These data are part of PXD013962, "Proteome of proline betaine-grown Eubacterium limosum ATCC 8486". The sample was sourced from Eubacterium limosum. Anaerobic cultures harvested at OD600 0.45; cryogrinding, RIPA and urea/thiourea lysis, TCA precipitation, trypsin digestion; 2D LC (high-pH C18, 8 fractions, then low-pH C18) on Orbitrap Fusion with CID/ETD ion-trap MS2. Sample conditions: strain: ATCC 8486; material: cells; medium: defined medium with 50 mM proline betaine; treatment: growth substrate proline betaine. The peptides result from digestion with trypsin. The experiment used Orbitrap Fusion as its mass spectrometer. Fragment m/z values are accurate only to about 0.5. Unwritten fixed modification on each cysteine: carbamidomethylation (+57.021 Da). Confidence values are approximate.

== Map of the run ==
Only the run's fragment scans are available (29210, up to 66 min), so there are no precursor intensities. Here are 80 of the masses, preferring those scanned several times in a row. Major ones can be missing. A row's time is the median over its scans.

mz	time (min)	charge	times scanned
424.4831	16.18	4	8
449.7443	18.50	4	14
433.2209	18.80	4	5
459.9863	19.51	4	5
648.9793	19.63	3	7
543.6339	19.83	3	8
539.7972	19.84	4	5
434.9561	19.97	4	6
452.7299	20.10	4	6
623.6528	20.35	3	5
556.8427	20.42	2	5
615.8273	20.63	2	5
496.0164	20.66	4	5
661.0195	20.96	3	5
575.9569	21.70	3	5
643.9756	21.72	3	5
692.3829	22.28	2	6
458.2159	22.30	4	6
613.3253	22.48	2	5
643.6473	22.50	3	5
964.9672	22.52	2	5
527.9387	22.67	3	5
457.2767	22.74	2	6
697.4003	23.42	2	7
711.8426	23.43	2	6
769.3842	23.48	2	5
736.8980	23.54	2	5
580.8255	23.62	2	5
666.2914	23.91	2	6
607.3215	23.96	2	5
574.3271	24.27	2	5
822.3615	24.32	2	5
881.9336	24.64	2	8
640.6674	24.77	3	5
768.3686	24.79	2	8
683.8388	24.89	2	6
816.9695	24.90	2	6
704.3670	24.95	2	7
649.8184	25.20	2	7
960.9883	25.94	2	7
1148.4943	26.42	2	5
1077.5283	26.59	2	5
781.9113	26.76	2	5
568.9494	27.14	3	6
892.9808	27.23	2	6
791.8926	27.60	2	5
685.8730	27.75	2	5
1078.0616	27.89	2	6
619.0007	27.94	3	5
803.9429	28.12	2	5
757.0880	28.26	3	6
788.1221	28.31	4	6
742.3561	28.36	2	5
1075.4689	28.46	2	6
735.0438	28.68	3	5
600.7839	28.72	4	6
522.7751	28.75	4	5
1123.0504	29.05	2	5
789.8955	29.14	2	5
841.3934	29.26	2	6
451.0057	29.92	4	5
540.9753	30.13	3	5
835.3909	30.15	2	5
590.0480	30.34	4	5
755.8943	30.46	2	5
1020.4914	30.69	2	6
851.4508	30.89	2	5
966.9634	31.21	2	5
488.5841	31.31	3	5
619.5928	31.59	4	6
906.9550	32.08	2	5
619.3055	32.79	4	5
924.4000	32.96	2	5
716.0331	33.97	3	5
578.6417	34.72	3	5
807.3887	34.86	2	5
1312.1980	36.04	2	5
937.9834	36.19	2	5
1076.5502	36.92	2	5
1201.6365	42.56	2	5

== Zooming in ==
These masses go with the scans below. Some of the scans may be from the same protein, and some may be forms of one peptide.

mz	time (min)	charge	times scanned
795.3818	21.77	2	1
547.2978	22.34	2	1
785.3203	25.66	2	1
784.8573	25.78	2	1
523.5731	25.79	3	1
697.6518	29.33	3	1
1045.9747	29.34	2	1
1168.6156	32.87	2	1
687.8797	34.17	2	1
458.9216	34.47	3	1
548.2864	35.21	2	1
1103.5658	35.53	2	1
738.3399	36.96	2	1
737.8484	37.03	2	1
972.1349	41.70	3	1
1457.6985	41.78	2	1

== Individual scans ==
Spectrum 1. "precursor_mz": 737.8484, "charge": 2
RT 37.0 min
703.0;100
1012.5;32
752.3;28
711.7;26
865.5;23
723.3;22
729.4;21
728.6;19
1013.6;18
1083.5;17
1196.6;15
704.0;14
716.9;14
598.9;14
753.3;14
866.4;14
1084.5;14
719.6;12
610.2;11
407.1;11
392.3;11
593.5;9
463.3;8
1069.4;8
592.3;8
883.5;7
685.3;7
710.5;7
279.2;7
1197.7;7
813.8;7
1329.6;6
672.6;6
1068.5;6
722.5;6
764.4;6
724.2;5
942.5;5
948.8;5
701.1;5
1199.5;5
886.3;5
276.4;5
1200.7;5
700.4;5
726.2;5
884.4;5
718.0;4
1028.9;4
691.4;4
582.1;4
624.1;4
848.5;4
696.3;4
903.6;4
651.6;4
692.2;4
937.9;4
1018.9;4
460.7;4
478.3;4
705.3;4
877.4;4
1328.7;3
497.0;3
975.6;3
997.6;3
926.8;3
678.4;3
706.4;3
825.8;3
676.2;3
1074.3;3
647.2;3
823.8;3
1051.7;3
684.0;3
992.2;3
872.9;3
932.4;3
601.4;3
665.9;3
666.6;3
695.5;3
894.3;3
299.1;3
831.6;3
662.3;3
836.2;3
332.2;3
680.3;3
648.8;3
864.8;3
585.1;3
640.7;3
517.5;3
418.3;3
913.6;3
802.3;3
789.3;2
Fragment annotation:
1012.5: y8
752.3: y6
865.5: y7
723.3: b6
1013.6: y8 iso1
1083.5: y9
1196.6: y10
598.9: y10++
753.3: y6 iso1
866.4: y7 iso1
1084.5: y9 iso1
610.2: b5
407.1: y3
392.3: b3
463.3: b4
883.5: b7
279.2: b2
1197.7: y10 iso1
1068.5: b9
724.2: b6 iso1
1199.5: b10
1200.7: b10 iso1
884.4: b7 iso1
478.3: y4
1328.7: b11
997.6: b8
Ranked matches:
  MFLAFLCNAMEK, 0.99
From: Glycine--tRNA ligase (glyQS, A0AAC9QTM0)

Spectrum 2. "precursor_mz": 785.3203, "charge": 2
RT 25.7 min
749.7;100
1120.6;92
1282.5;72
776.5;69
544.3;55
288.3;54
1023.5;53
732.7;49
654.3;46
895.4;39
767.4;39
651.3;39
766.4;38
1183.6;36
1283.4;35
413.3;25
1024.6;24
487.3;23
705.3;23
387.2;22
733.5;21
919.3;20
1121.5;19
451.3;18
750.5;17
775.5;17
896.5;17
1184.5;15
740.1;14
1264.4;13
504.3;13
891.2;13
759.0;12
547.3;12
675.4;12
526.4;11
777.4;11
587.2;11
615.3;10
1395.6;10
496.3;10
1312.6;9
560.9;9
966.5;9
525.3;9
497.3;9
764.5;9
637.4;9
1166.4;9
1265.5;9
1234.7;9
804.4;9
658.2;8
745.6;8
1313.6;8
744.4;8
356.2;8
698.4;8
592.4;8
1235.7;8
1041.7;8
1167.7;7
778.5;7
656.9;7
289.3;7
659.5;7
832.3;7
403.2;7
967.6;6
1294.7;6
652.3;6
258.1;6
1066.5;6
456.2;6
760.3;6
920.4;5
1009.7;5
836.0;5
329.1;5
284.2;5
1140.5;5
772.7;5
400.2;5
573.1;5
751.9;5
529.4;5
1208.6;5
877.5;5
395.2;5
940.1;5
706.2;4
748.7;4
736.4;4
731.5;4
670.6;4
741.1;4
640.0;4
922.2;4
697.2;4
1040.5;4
Fragment annotation:
1282.5: b11
776.5: precursor-H2O++
288.3: y2
1023.5: y9
895.4: y7
651.3: y5
766.4: y6
1183.6: y10
1283.4: b11 iso1
1024.6: y9 iso1
487.3: y4-NH3
705.3: y12++
387.2: b3
919.3: b8
896.5: y7 iso1
1184.5: y10 iso1
1264.4: b11-H2O
504.3: y4
547.3: b4
675.4: b6
587.2: b5-NH3
1395.6: b12
1312.6: y11
966.5: y8
1265.5: b11-H2O iso1
804.4: b7
1313.6: y11 iso1
592.4: y10++
656.9: y11++
403.2: y3
967.6: y8 iso1
652.3: y5 iso1
258.1: b2
1066.5: b9
920.4: b8 iso1
877.5: y7-H2O
Ranked matches:
  CPECGAEDFTDIR, 0.99
From: Glycine--tRNA ligase (glyQS, A0AAC9QTM0)

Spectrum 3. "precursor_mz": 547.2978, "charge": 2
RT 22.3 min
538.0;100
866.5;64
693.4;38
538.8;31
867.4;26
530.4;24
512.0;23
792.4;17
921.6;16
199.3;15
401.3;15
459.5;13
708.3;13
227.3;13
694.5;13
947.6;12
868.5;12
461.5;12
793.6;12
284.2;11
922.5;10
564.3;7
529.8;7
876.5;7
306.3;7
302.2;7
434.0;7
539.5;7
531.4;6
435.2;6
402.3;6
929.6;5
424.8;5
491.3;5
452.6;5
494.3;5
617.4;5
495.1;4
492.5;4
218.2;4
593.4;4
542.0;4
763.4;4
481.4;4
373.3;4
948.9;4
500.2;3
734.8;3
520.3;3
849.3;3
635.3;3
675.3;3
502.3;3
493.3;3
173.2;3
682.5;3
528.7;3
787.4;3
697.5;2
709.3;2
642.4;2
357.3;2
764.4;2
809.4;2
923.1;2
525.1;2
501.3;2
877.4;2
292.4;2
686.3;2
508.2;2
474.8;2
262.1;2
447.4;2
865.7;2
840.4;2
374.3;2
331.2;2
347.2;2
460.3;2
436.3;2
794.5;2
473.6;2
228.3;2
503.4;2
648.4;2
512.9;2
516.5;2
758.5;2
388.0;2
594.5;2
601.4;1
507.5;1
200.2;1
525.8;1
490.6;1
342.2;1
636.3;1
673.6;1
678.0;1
Fragment annotation:
538.0: precursor-H2O++
693.4: y6
530.4: y5
512.0: y9++
792.4: y7
921.6: y8
401.3: b4
459.5: y4
694.5: y6 iso1
947.6: b9
461.5: y8++
284.2: b3-H2O
922.5: y8 iso1
564.3: b5
876.5: b8
302.2: b3
531.4: y5 iso1
402.3: b4 iso1
617.4: b6-H2O
218.2: y2
763.4: b7
373.3: a4
635.3: b6
173.2: b2
877.4: b8 iso1
460.3: y4 iso1
636.3: b6 iso1
Ranked matches:
  ATEVYAQLAK, 0.99
From: Glycine--tRNA ligase (glyQS, A0AAC9QTM0)

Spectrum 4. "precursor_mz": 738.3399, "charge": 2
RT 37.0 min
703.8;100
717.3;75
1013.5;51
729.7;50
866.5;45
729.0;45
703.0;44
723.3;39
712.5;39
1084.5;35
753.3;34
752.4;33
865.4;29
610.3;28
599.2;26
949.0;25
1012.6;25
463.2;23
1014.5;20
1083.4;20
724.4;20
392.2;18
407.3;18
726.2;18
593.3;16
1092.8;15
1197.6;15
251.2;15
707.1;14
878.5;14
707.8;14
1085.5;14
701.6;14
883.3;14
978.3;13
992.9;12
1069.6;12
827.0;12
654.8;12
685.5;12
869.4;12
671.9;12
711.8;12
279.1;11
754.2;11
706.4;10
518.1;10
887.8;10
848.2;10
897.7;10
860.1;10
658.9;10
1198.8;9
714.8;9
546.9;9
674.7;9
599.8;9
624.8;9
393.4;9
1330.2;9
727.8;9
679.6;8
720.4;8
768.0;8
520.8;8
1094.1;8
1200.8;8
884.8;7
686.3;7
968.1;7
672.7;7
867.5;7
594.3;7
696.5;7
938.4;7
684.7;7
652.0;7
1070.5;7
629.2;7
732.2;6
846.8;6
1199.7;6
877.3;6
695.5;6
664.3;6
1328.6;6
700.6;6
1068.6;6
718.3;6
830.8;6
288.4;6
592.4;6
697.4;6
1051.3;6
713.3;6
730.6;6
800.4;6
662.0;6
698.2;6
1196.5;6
Against scan 1, this peptide measures about 0.98 Da heavier. The peaks in common include scan 1's b2, b3, b4, b5, b6, b7 and y3.
Fragment annotation:
1013.5: y8
729.7: precursor-H2O++
866.5: y7
723.3: b6
1084.5: y9
753.3: y6
865.4: b7-H2O
610.3: b5
463.2: b4
1014.5: y8 iso1
724.4: b6 iso1
392.2: b3
407.3: y3
593.3: y5
1197.6: y10
251.2: a2
1085.5: y9 iso1
883.3: b7
1069.6: b9
279.1: b2
754.2: y6 iso1
867.5: y7 iso1
594.3: y5 iso1
1070.5: b9 iso1
695.5: a6
592.4: b5-H2O
Ranked matches:
  MFLAFLCN(+0.98)AMEK, 0.90
From: Glycine--tRNA ligase (glyQS, A0AAC9QTM0)

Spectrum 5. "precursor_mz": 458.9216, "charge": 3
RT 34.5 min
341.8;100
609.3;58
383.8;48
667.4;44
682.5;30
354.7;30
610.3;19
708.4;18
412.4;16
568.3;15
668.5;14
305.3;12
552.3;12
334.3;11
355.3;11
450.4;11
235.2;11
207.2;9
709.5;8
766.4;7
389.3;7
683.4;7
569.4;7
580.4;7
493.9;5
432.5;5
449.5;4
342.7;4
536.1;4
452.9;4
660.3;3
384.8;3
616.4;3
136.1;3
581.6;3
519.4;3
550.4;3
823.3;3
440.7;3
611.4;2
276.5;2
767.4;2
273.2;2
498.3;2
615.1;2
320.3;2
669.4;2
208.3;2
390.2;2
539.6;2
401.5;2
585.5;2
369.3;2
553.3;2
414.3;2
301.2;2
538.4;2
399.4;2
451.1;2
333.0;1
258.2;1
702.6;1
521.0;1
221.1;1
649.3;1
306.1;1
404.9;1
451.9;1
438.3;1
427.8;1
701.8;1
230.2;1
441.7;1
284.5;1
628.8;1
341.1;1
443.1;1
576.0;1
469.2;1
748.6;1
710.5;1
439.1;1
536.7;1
Fragment annotation:
609.3: y5
383.8: b7++
667.4: b6
354.7: y6++
610.3: y5 iso1
708.4: y6
412.4: b8++
568.3: b5
668.5: b6 iso1
305.3: y5++
552.3: y4
334.3: b6++
709.5: y6 iso1
766.4: b7
389.3: y3
569.4: b5 iso1
493.9: b9++
136.1: imm Y
767.4: b7 iso1
390.2: y3 iso1
553.3: y4 iso1
Ranked matches:
  LPIDEVVGYIEK, 0.99
From: Glycine--tRNA ligase (glyQS, A0AAC9QTM0)

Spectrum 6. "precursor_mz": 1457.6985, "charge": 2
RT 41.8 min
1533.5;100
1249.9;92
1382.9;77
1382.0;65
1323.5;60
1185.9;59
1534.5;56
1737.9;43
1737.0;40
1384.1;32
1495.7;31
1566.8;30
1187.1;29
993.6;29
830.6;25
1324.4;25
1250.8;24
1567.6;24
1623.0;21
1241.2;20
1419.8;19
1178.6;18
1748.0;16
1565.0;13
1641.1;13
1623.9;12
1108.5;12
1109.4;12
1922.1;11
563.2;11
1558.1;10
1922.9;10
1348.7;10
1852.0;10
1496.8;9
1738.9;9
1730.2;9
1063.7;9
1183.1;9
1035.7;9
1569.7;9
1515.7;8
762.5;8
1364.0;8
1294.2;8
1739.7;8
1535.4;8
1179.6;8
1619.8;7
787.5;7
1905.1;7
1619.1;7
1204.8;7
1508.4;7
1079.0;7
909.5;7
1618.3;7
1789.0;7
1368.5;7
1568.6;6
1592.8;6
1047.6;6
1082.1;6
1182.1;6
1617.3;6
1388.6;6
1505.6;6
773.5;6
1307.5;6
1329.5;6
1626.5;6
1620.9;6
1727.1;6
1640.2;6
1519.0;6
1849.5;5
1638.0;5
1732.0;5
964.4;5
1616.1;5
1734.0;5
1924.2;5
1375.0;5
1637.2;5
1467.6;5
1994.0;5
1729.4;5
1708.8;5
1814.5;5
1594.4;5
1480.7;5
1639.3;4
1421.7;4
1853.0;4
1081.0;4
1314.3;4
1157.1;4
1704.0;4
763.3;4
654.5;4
Fragment annotation:
1533.5: b15
1249.9: y23++
1382.0: y12
1323.5: y24++
1534.5: b15 iso1
1737.9: y16 iso1
1737.0: y16
1495.7: y13
1566.8: y14
993.6: y9
830.6: y8
1567.6: y14 iso1
1419.8: b14
1178.6: b11
1108.5: y10
1922.1: b18
563.2: y5
1922.9: b18 iso1
1348.7: b13
1852.0: y17
1496.8: y13 iso1
1063.7: b10
1035.7: a10
1515.7: b15-H2O
1179.6: b11 iso1
787.5: b8
1789.0: b17-H2O
1592.8: a16
773.5: y7
1853.0: y17 iso1
Ranked matches:
  GIVFPGSEIYDGLANSWDYGPIGVEMK, 0.99
From: Glycine--tRNA ligase (glyQS, A0AAC9QTM0)

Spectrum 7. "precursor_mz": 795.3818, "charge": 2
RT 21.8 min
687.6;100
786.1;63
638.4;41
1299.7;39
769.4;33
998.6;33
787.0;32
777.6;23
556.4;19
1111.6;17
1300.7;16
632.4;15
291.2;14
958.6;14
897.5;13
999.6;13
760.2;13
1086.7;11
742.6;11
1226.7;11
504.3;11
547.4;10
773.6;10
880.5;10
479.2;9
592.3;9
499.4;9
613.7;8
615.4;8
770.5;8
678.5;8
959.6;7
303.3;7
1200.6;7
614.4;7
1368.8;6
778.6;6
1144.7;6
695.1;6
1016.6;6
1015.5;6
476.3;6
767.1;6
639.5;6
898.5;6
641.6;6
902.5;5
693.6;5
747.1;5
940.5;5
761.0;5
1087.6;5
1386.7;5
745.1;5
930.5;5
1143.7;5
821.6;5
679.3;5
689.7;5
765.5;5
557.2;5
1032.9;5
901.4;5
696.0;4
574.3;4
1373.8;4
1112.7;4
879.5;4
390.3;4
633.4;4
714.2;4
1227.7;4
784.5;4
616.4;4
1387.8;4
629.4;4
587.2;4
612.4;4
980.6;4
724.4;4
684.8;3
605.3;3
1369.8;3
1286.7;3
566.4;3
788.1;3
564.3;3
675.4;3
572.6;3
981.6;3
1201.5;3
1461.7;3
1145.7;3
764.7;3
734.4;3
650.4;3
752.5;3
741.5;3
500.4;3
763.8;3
Fragment annotation:
687.6: y12++
786.1: precursor-H2O++
1299.7: b11
769.4: y7
998.6: y9
556.4: y10++
1111.6: y10
1300.7: b11 iso1
632.4: y6
291.2: y3
958.6: b8
897.5: y8
999.6: y9 iso1
1226.7: y11
504.3: y5
547.4: y10-H2O++
880.5: y8-NH3
479.2: b4
592.3: b5
613.7: y11++
615.4: y6-NH3
770.5: y7 iso1
959.6: b8 iso1
1200.6: b10
898.5: y8 iso1
940.5: b8-H2O
1386.7: b12
930.5: a8
574.3: b5-H2O
1373.8: y12
1112.7: y10 iso1
879.5: y8-H2O
390.3: y4
633.4: y6 iso1
1227.7: y11 iso1
616.4: y6-NH3 iso1
1387.8: b12 iso1
980.6: y9-H2O
564.3: a5
675.4: b6-H2O
1201.5: b10 iso1
Ranked matches:
  TDFDLTQHQNVSGK, 0.99
From: Glycine--tRNA ligase (glyQS, A0AAC9QTM0)

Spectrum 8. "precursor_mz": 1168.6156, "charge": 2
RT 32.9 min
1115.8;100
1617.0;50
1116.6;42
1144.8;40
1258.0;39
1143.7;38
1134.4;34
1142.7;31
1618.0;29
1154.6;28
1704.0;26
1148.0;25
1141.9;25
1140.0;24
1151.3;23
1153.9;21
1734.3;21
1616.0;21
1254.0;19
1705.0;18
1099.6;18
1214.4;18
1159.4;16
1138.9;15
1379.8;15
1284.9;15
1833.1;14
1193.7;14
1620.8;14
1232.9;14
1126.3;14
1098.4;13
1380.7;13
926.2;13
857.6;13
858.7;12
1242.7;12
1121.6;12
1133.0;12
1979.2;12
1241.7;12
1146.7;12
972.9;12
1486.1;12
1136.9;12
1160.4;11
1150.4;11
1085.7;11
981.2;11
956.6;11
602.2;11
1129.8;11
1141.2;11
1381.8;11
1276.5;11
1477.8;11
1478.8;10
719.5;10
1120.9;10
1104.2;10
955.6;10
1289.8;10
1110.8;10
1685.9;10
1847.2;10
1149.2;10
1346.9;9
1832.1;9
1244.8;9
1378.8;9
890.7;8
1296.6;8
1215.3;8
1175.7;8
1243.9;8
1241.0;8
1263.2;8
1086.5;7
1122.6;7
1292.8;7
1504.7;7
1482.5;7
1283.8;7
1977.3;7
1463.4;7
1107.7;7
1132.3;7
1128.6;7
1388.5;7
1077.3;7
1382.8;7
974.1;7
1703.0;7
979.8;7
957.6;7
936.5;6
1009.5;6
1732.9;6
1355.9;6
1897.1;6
Fragment annotation:
1142.7: y11
1616.0: y15
857.6: y8
1241.7: y12
1085.7: y10
602.2: y5
1477.8: b13
1478.8: b13 iso1
719.5: b6
1685.9: y16-NH3
1832.1: y17
1703.0: y16
1732.9: b16
1355.9: y13
Ranked matches:
  KFVQESPYNVGLDAAILMNPK via the M+2 peak, 0.45
  KFVQESPYN(+0.98)VGLDAAILMNPK via the M+1 peak, 0.40
A deamidated peptide is hard to tell from a heavier isotope of the unmodified one.
From: Glycine--tRNA ligase (glyQS, A0AAC9QTM0)

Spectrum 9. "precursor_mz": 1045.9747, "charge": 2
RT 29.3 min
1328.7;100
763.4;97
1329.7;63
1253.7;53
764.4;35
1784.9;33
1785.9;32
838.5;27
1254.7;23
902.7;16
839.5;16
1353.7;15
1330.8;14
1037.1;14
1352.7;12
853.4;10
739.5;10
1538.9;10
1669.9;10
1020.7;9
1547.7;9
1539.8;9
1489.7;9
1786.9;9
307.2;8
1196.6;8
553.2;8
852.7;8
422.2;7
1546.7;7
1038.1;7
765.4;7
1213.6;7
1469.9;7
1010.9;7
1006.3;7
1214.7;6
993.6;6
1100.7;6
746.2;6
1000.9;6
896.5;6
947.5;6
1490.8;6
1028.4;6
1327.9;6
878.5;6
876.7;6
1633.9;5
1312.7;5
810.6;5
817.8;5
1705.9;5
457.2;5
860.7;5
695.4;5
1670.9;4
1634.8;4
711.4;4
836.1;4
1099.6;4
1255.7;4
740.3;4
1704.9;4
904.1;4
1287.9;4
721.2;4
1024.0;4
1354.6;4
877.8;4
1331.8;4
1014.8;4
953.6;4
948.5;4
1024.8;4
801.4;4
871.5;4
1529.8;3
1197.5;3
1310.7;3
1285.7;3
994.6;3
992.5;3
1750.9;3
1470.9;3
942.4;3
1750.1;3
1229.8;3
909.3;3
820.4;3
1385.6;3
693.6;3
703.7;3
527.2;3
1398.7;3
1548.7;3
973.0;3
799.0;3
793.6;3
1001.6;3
Fragment annotation:
1328.7: b13
763.4: y6
1329.7: b13 iso1
1253.7: y11
764.4: y6 iso1
1784.9: b17
1785.9: b17 iso1
838.5: b8
1254.7: y11 iso1
902.7: y17++
839.5: b8 iso1
1037.1: precursor-H2O++
1352.7: y12
739.5: b7
1538.9: b15
1669.9: b16
1539.8: b15 iso1
1489.7: y13
307.2: y2
553.2: y4
422.2: y3
1546.7: y14
1213.6: b12
1214.7: b12 iso1
1490.8: y13 iso1
878.5: y7
1633.9: y15
810.6: a8
1705.9: y16 iso1
1670.9: b16 iso1
1634.8: y15 iso1
711.4: a7
1099.6: b11
740.3: b7 iso1
1704.9: y16
1529.8: y14-NH3
1310.7: b13-H2O
992.5: y8
Ranked matches:
  TWVASGHVGGFNDPLMDCK, 0.99
From: Glycine--tRNA ligase (glyQS, A0AAC9QTM0)

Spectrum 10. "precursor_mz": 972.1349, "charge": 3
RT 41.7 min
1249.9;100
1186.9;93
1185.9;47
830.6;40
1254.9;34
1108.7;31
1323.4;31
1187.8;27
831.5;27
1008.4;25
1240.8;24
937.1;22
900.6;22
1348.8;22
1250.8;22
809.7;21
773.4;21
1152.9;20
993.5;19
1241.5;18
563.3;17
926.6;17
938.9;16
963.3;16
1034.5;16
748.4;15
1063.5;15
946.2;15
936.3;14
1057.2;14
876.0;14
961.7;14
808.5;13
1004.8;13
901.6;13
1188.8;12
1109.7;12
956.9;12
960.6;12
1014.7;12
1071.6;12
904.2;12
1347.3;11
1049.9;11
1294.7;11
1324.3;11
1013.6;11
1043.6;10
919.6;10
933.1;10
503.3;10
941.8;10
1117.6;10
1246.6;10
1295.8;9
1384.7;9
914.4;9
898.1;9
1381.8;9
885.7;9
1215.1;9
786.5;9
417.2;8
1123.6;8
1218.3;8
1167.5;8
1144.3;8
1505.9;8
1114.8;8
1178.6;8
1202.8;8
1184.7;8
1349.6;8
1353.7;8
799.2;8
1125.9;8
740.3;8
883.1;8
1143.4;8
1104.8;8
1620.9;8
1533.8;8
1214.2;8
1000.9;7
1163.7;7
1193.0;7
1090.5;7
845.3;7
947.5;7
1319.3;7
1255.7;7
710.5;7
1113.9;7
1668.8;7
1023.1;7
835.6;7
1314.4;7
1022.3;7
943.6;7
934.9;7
The same neutral mass as scan 6, at another charge and at about the same time. Recurring here: scan 6's y5, y7, y8, y9, y10, y12, y23++ and y24++.
Fragment annotation:
1249.9: y23++
830.6: y8
1254.9: b24++
1108.7: y10
1323.4: y24++
831.5: y8 iso1
1008.4: y18++
900.6: b9
1348.8: b13
773.4: y7
993.5: y9
563.3: y5
926.6: y17++
748.4: y13++
1063.5: b10
961.7: b18++
901.6: b9 iso1
1109.7: y10 iso1
1071.6: b20++
904.2: b17++
1294.7: y11
1295.8: y11 iso1
1384.7: b26++
1381.8: y12
417.2: b4
1178.6: b11
1349.6: b13 iso1
1620.9: b16
1533.8: b15
1163.7: y21-H2O++
1090.5: y10-H2O
1319.3: b25++
710.5: b14++
1314.4: y24-H2O++
Ranked matches:
  GIVFPGSEIYDGLANSWDYGPIGVEMK, 0.99
From: Glycine--tRNA ligase (glyQS, A0AAC9QTM0)

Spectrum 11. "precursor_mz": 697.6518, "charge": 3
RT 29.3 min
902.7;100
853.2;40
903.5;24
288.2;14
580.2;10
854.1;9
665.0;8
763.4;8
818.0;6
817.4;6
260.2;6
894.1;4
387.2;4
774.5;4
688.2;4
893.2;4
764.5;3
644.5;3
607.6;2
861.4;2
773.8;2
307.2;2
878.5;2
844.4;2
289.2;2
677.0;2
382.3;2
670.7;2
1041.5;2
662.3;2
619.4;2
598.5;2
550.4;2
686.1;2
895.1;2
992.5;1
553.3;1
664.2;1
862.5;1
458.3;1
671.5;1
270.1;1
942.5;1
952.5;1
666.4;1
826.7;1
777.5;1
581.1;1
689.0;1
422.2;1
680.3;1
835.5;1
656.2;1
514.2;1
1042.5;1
The same neutral mass as scan 9, in a different charge state and at about the same time. The peaks in common include that scan's y2, y6, y7 and y17++.
Fragment annotation:
902.7: y17++
853.2: y16++
288.2: b2
665.0: b13++
763.4: y6
817.4: y15++
260.2: a2
387.2: b3
764.5: y6 iso1
607.6: b12++
861.4: y7-NH3
773.8: y14++
307.2: y2
878.5: y7
862.5: y7-NH3 iso1
Ranked matches:
  TWVASGHVGGFNDPLMDCK, 0.99
From: Glycine--tRNA ligase (glyQS, A0AAC9QTM0)

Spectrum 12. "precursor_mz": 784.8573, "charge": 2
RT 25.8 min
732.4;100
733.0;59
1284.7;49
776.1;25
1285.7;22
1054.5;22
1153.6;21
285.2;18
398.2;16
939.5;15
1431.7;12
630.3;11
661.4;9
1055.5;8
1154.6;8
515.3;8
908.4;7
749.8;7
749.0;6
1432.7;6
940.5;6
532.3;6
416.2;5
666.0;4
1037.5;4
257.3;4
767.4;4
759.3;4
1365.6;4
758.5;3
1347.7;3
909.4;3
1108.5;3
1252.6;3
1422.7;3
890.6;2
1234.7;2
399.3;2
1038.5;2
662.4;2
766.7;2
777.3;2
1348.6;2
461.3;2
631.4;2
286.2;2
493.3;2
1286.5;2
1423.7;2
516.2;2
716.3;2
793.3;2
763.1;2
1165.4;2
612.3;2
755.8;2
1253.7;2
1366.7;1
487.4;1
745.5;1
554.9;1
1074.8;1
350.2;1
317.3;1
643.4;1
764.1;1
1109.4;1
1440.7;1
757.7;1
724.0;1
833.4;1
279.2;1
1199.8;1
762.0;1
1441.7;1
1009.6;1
Fragment annotation:
1284.7: y12
776.1: precursor-H2O++
1285.7: y12 iso1
1054.5: y10
1153.6: y11
285.2: b2
398.2: b3-H2O
939.5: y9
1431.7: y13
630.3: b5
661.4: y7
1055.5: y10 iso1
1154.6: y11 iso1
908.4: b7
1432.7: y13 iso1
940.5: y9 iso1
532.3: y6
416.2: b3
257.3: a2
1365.6: b12
758.5: y8-H2O
1347.7: b12-H2O
909.4: b7 iso1
1108.5: b9
1252.6: b11
1422.7: b13
1234.7: b11-H2O
399.3: b3-H2O iso1
662.4: y7 iso1
461.3: y5
631.4: b5 iso1
1423.7: b13 iso1
1253.7: b11 iso1
1366.7: b12 iso1
1109.4: b9 iso1
Ranked matches:
  HFMVDYDEAGSIGK, 0.99
From: Glycine--tRNA ligase (glyQS, A0AAC9QTM0)

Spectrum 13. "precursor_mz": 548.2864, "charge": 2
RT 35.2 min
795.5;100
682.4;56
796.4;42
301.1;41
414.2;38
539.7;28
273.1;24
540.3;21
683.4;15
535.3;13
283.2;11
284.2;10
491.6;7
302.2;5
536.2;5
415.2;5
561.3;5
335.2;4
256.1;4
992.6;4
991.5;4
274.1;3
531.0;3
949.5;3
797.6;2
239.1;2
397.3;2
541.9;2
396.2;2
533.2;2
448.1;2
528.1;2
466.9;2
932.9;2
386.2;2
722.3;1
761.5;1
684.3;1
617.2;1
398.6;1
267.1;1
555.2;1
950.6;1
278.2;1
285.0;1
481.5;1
Fragment annotation:
795.5: y7
682.4: y6
796.4: y7 iso1
301.1: b2
414.2: b3
273.1: a2
683.4: y6 iso1
535.3: y5
283.2: b2-H2O
536.2: y5 iso1
415.2: b3 iso1
561.3: b4
335.2: y3
949.5: b8
397.3: b3-NH3
950.6: b8 iso1
278.2: y2
Ranked matches:
  NWLFSLGMK, 0.99
From: Glycine--tRNA ligase (glyQS, A0AAC9QTM0)

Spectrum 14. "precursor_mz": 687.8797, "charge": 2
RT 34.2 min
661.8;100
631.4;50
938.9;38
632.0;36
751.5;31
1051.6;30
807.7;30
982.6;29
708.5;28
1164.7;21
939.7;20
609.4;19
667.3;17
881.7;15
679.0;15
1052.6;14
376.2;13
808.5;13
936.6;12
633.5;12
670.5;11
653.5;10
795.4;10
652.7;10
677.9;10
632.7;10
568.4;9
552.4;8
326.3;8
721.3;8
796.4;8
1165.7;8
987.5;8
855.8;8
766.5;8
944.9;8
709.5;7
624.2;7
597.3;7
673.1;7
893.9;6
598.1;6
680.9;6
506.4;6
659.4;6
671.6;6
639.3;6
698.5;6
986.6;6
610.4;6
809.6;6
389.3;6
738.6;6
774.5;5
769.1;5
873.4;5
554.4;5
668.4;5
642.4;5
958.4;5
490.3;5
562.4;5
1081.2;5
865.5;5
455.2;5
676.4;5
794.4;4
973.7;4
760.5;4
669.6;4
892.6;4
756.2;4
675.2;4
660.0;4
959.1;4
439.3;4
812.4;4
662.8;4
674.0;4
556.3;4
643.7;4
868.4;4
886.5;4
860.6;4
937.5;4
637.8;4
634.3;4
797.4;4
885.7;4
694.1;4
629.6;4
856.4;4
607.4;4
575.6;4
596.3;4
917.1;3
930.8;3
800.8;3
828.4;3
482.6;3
The same neutral mass as scan 5, at another charge and at about the same time. The peaks in common include that scan's b5, b6, b7, y3, y4, y5 and y6.
Fragment annotation:
631.4: y11++
1051.6: y9
807.7: y7
708.5: y6
1164.7: y10
609.4: y5
667.3: b6
679.0: precursor-H2O++
1052.6: y9 iso1
808.5: y7 iso1
936.6: y8
568.4: b5
552.4: y4
1165.7: y10 iso1
766.5: b7
709.5: y6 iso1
986.6: b9
610.4: y5 iso1
389.3: y3
668.4: b6 iso1
439.3: b4
937.5: y8 iso1
Ranked matches:
  LPIDEVVGYIEK, 0.99
From: Glycine--tRNA ligase (glyQS, A0AAC9QTM0)

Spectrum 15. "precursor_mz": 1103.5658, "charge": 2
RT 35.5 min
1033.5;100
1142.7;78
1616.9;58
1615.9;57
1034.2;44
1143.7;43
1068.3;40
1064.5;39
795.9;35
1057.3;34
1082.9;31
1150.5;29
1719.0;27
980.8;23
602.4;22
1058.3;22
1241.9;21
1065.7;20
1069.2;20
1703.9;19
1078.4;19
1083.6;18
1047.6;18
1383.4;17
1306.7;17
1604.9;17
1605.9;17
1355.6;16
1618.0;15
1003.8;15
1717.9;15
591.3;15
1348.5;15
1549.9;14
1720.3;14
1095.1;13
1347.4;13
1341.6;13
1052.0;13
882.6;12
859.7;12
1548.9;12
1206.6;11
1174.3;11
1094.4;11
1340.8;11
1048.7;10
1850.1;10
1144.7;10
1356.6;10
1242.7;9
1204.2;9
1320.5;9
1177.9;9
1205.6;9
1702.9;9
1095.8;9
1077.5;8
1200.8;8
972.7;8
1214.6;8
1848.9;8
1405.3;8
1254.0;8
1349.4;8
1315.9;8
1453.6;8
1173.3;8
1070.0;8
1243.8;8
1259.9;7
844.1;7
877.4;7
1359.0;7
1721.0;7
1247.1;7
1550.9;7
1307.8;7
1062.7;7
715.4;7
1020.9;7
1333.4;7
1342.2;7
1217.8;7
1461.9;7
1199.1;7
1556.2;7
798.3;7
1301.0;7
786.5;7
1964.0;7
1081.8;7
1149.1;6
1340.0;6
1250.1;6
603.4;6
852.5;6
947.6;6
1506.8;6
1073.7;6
Fragment annotation:
1142.7: y11
1616.9: y15 iso1
1615.9: y15
1143.7: y11 iso1
1064.5: b9
980.8: y18++
602.4: y5
1241.9: y12
1065.7: b9 iso1
1047.6: b9-NH3
1604.9: b15
1605.9: b15 iso1
1717.9: b16
591.3: b5
1048.7: b9-NH3 iso1
1850.1: b17 iso1
1242.7: y12 iso1
1702.9: y16
972.7: y9
1848.9: b17
715.4: y6
1217.8: b11-NH3
786.5: y7
603.4: y5 iso1
947.6: b8-H2O
Ranked matches:
  FVQESPYNVGLDAAILMNPK, 0.99
From: Glycine--tRNA ligase (glyQS, A0AAC9QTM0)

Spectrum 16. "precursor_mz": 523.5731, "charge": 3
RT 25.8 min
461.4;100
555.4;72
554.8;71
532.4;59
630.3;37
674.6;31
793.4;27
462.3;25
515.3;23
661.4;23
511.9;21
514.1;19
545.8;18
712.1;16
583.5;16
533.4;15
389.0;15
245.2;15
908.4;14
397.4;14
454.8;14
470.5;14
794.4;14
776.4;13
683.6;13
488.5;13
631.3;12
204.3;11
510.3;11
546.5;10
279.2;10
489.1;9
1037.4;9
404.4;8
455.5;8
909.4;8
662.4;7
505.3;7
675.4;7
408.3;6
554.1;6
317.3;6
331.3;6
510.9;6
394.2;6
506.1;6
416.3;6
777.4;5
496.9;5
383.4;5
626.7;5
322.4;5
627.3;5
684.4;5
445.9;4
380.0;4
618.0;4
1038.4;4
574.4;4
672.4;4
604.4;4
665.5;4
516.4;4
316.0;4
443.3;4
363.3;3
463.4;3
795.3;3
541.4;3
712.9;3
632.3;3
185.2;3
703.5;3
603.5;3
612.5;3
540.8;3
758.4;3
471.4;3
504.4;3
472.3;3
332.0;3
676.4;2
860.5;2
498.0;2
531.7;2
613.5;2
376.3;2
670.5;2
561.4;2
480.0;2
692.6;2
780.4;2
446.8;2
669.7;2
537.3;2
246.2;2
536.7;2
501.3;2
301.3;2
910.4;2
The same neutral mass as scan 12, at another charge and at about the same time. Shared peaks include scan 12's b3, b5, b7, y5, y6 and y7.
Fragment annotation:
461.4: y5
554.8: b9++
532.4: y6
630.3: b5
674.6: b12-H2O++
793.4: b6
462.3: y5 iso1
515.3: b4
661.4: y7
545.8: b9-H2O++
712.1: b13++
583.5: b10++
533.4: y6 iso1
389.0: y8++
908.4: b7
397.4: b6++
454.8: b7++
470.5: y9++
794.4: b6 iso1
776.4: y8
683.6: b12++
631.3: b5 iso1
204.3: y2
510.3: b8-H2O++
1037.4: b8
404.4: y4
909.4: b7 iso1
662.4: y7 iso1
317.3: y3
331.3: y7++
416.3: b3
777.4: y8 iso1
1038.4: b8 iso1
516.4: b4 iso1
443.3: y5-H2O
Ranked matches:
  HFMVDYDEAGSIGK, 0.99
From: Glycine--tRNA ligase (glyQS, A0AAC9QTM0)

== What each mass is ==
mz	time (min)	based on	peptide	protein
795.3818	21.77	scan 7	TDFDLTQHQNVSGK	glyQS
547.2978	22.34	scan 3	ATEVYAQLAK	glyQS
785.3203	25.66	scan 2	CPECGAEDFTDIR	glyQS
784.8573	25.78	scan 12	HFMVDYDEAGSIGK	glyQS
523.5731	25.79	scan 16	HFMVDYDEAGSIGK	glyQS
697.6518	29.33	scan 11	TWVASGHVGGFNDPLMDCK	glyQS
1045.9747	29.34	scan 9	TWVASGHVGGFNDPLMDCK	glyQS
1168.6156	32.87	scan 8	KFVQESPYNVGLDAAILMNPK via the M+2 peak (uncertain)	glyQS
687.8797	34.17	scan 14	LPIDEVVGYIEK	glyQS
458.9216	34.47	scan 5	LPIDEVVGYIEK	glyQS
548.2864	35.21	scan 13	NWLFSLGMK	glyQS
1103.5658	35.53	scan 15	FVQESPYNVGLDAAILMNPK	glyQS
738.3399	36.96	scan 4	MFLAFLCN(+0.98)AMEK	glyQS
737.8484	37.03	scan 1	MFLAFLCNAMEK	glyQS
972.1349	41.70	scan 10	GIVFPGSEIYDGLANSWDYGPIGVEMK	glyQS
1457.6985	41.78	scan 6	GIVFPGSEIYDGLANSWDYGPIGVEMK	glyQS

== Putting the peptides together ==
- Scans 1, 2, 3, 4, 5, 6, 7, 8, 9, 10, 11, 12, 13, 14, 15 and 16: 11 peptides of Glycine--tRNA ligase (glyQS, A0AAC9QTM0). These scans cover residues 17-43, 53-92, 136-148, 247-255, 297-310, 337-348, 384-407 and 446-457 of its 461 residues.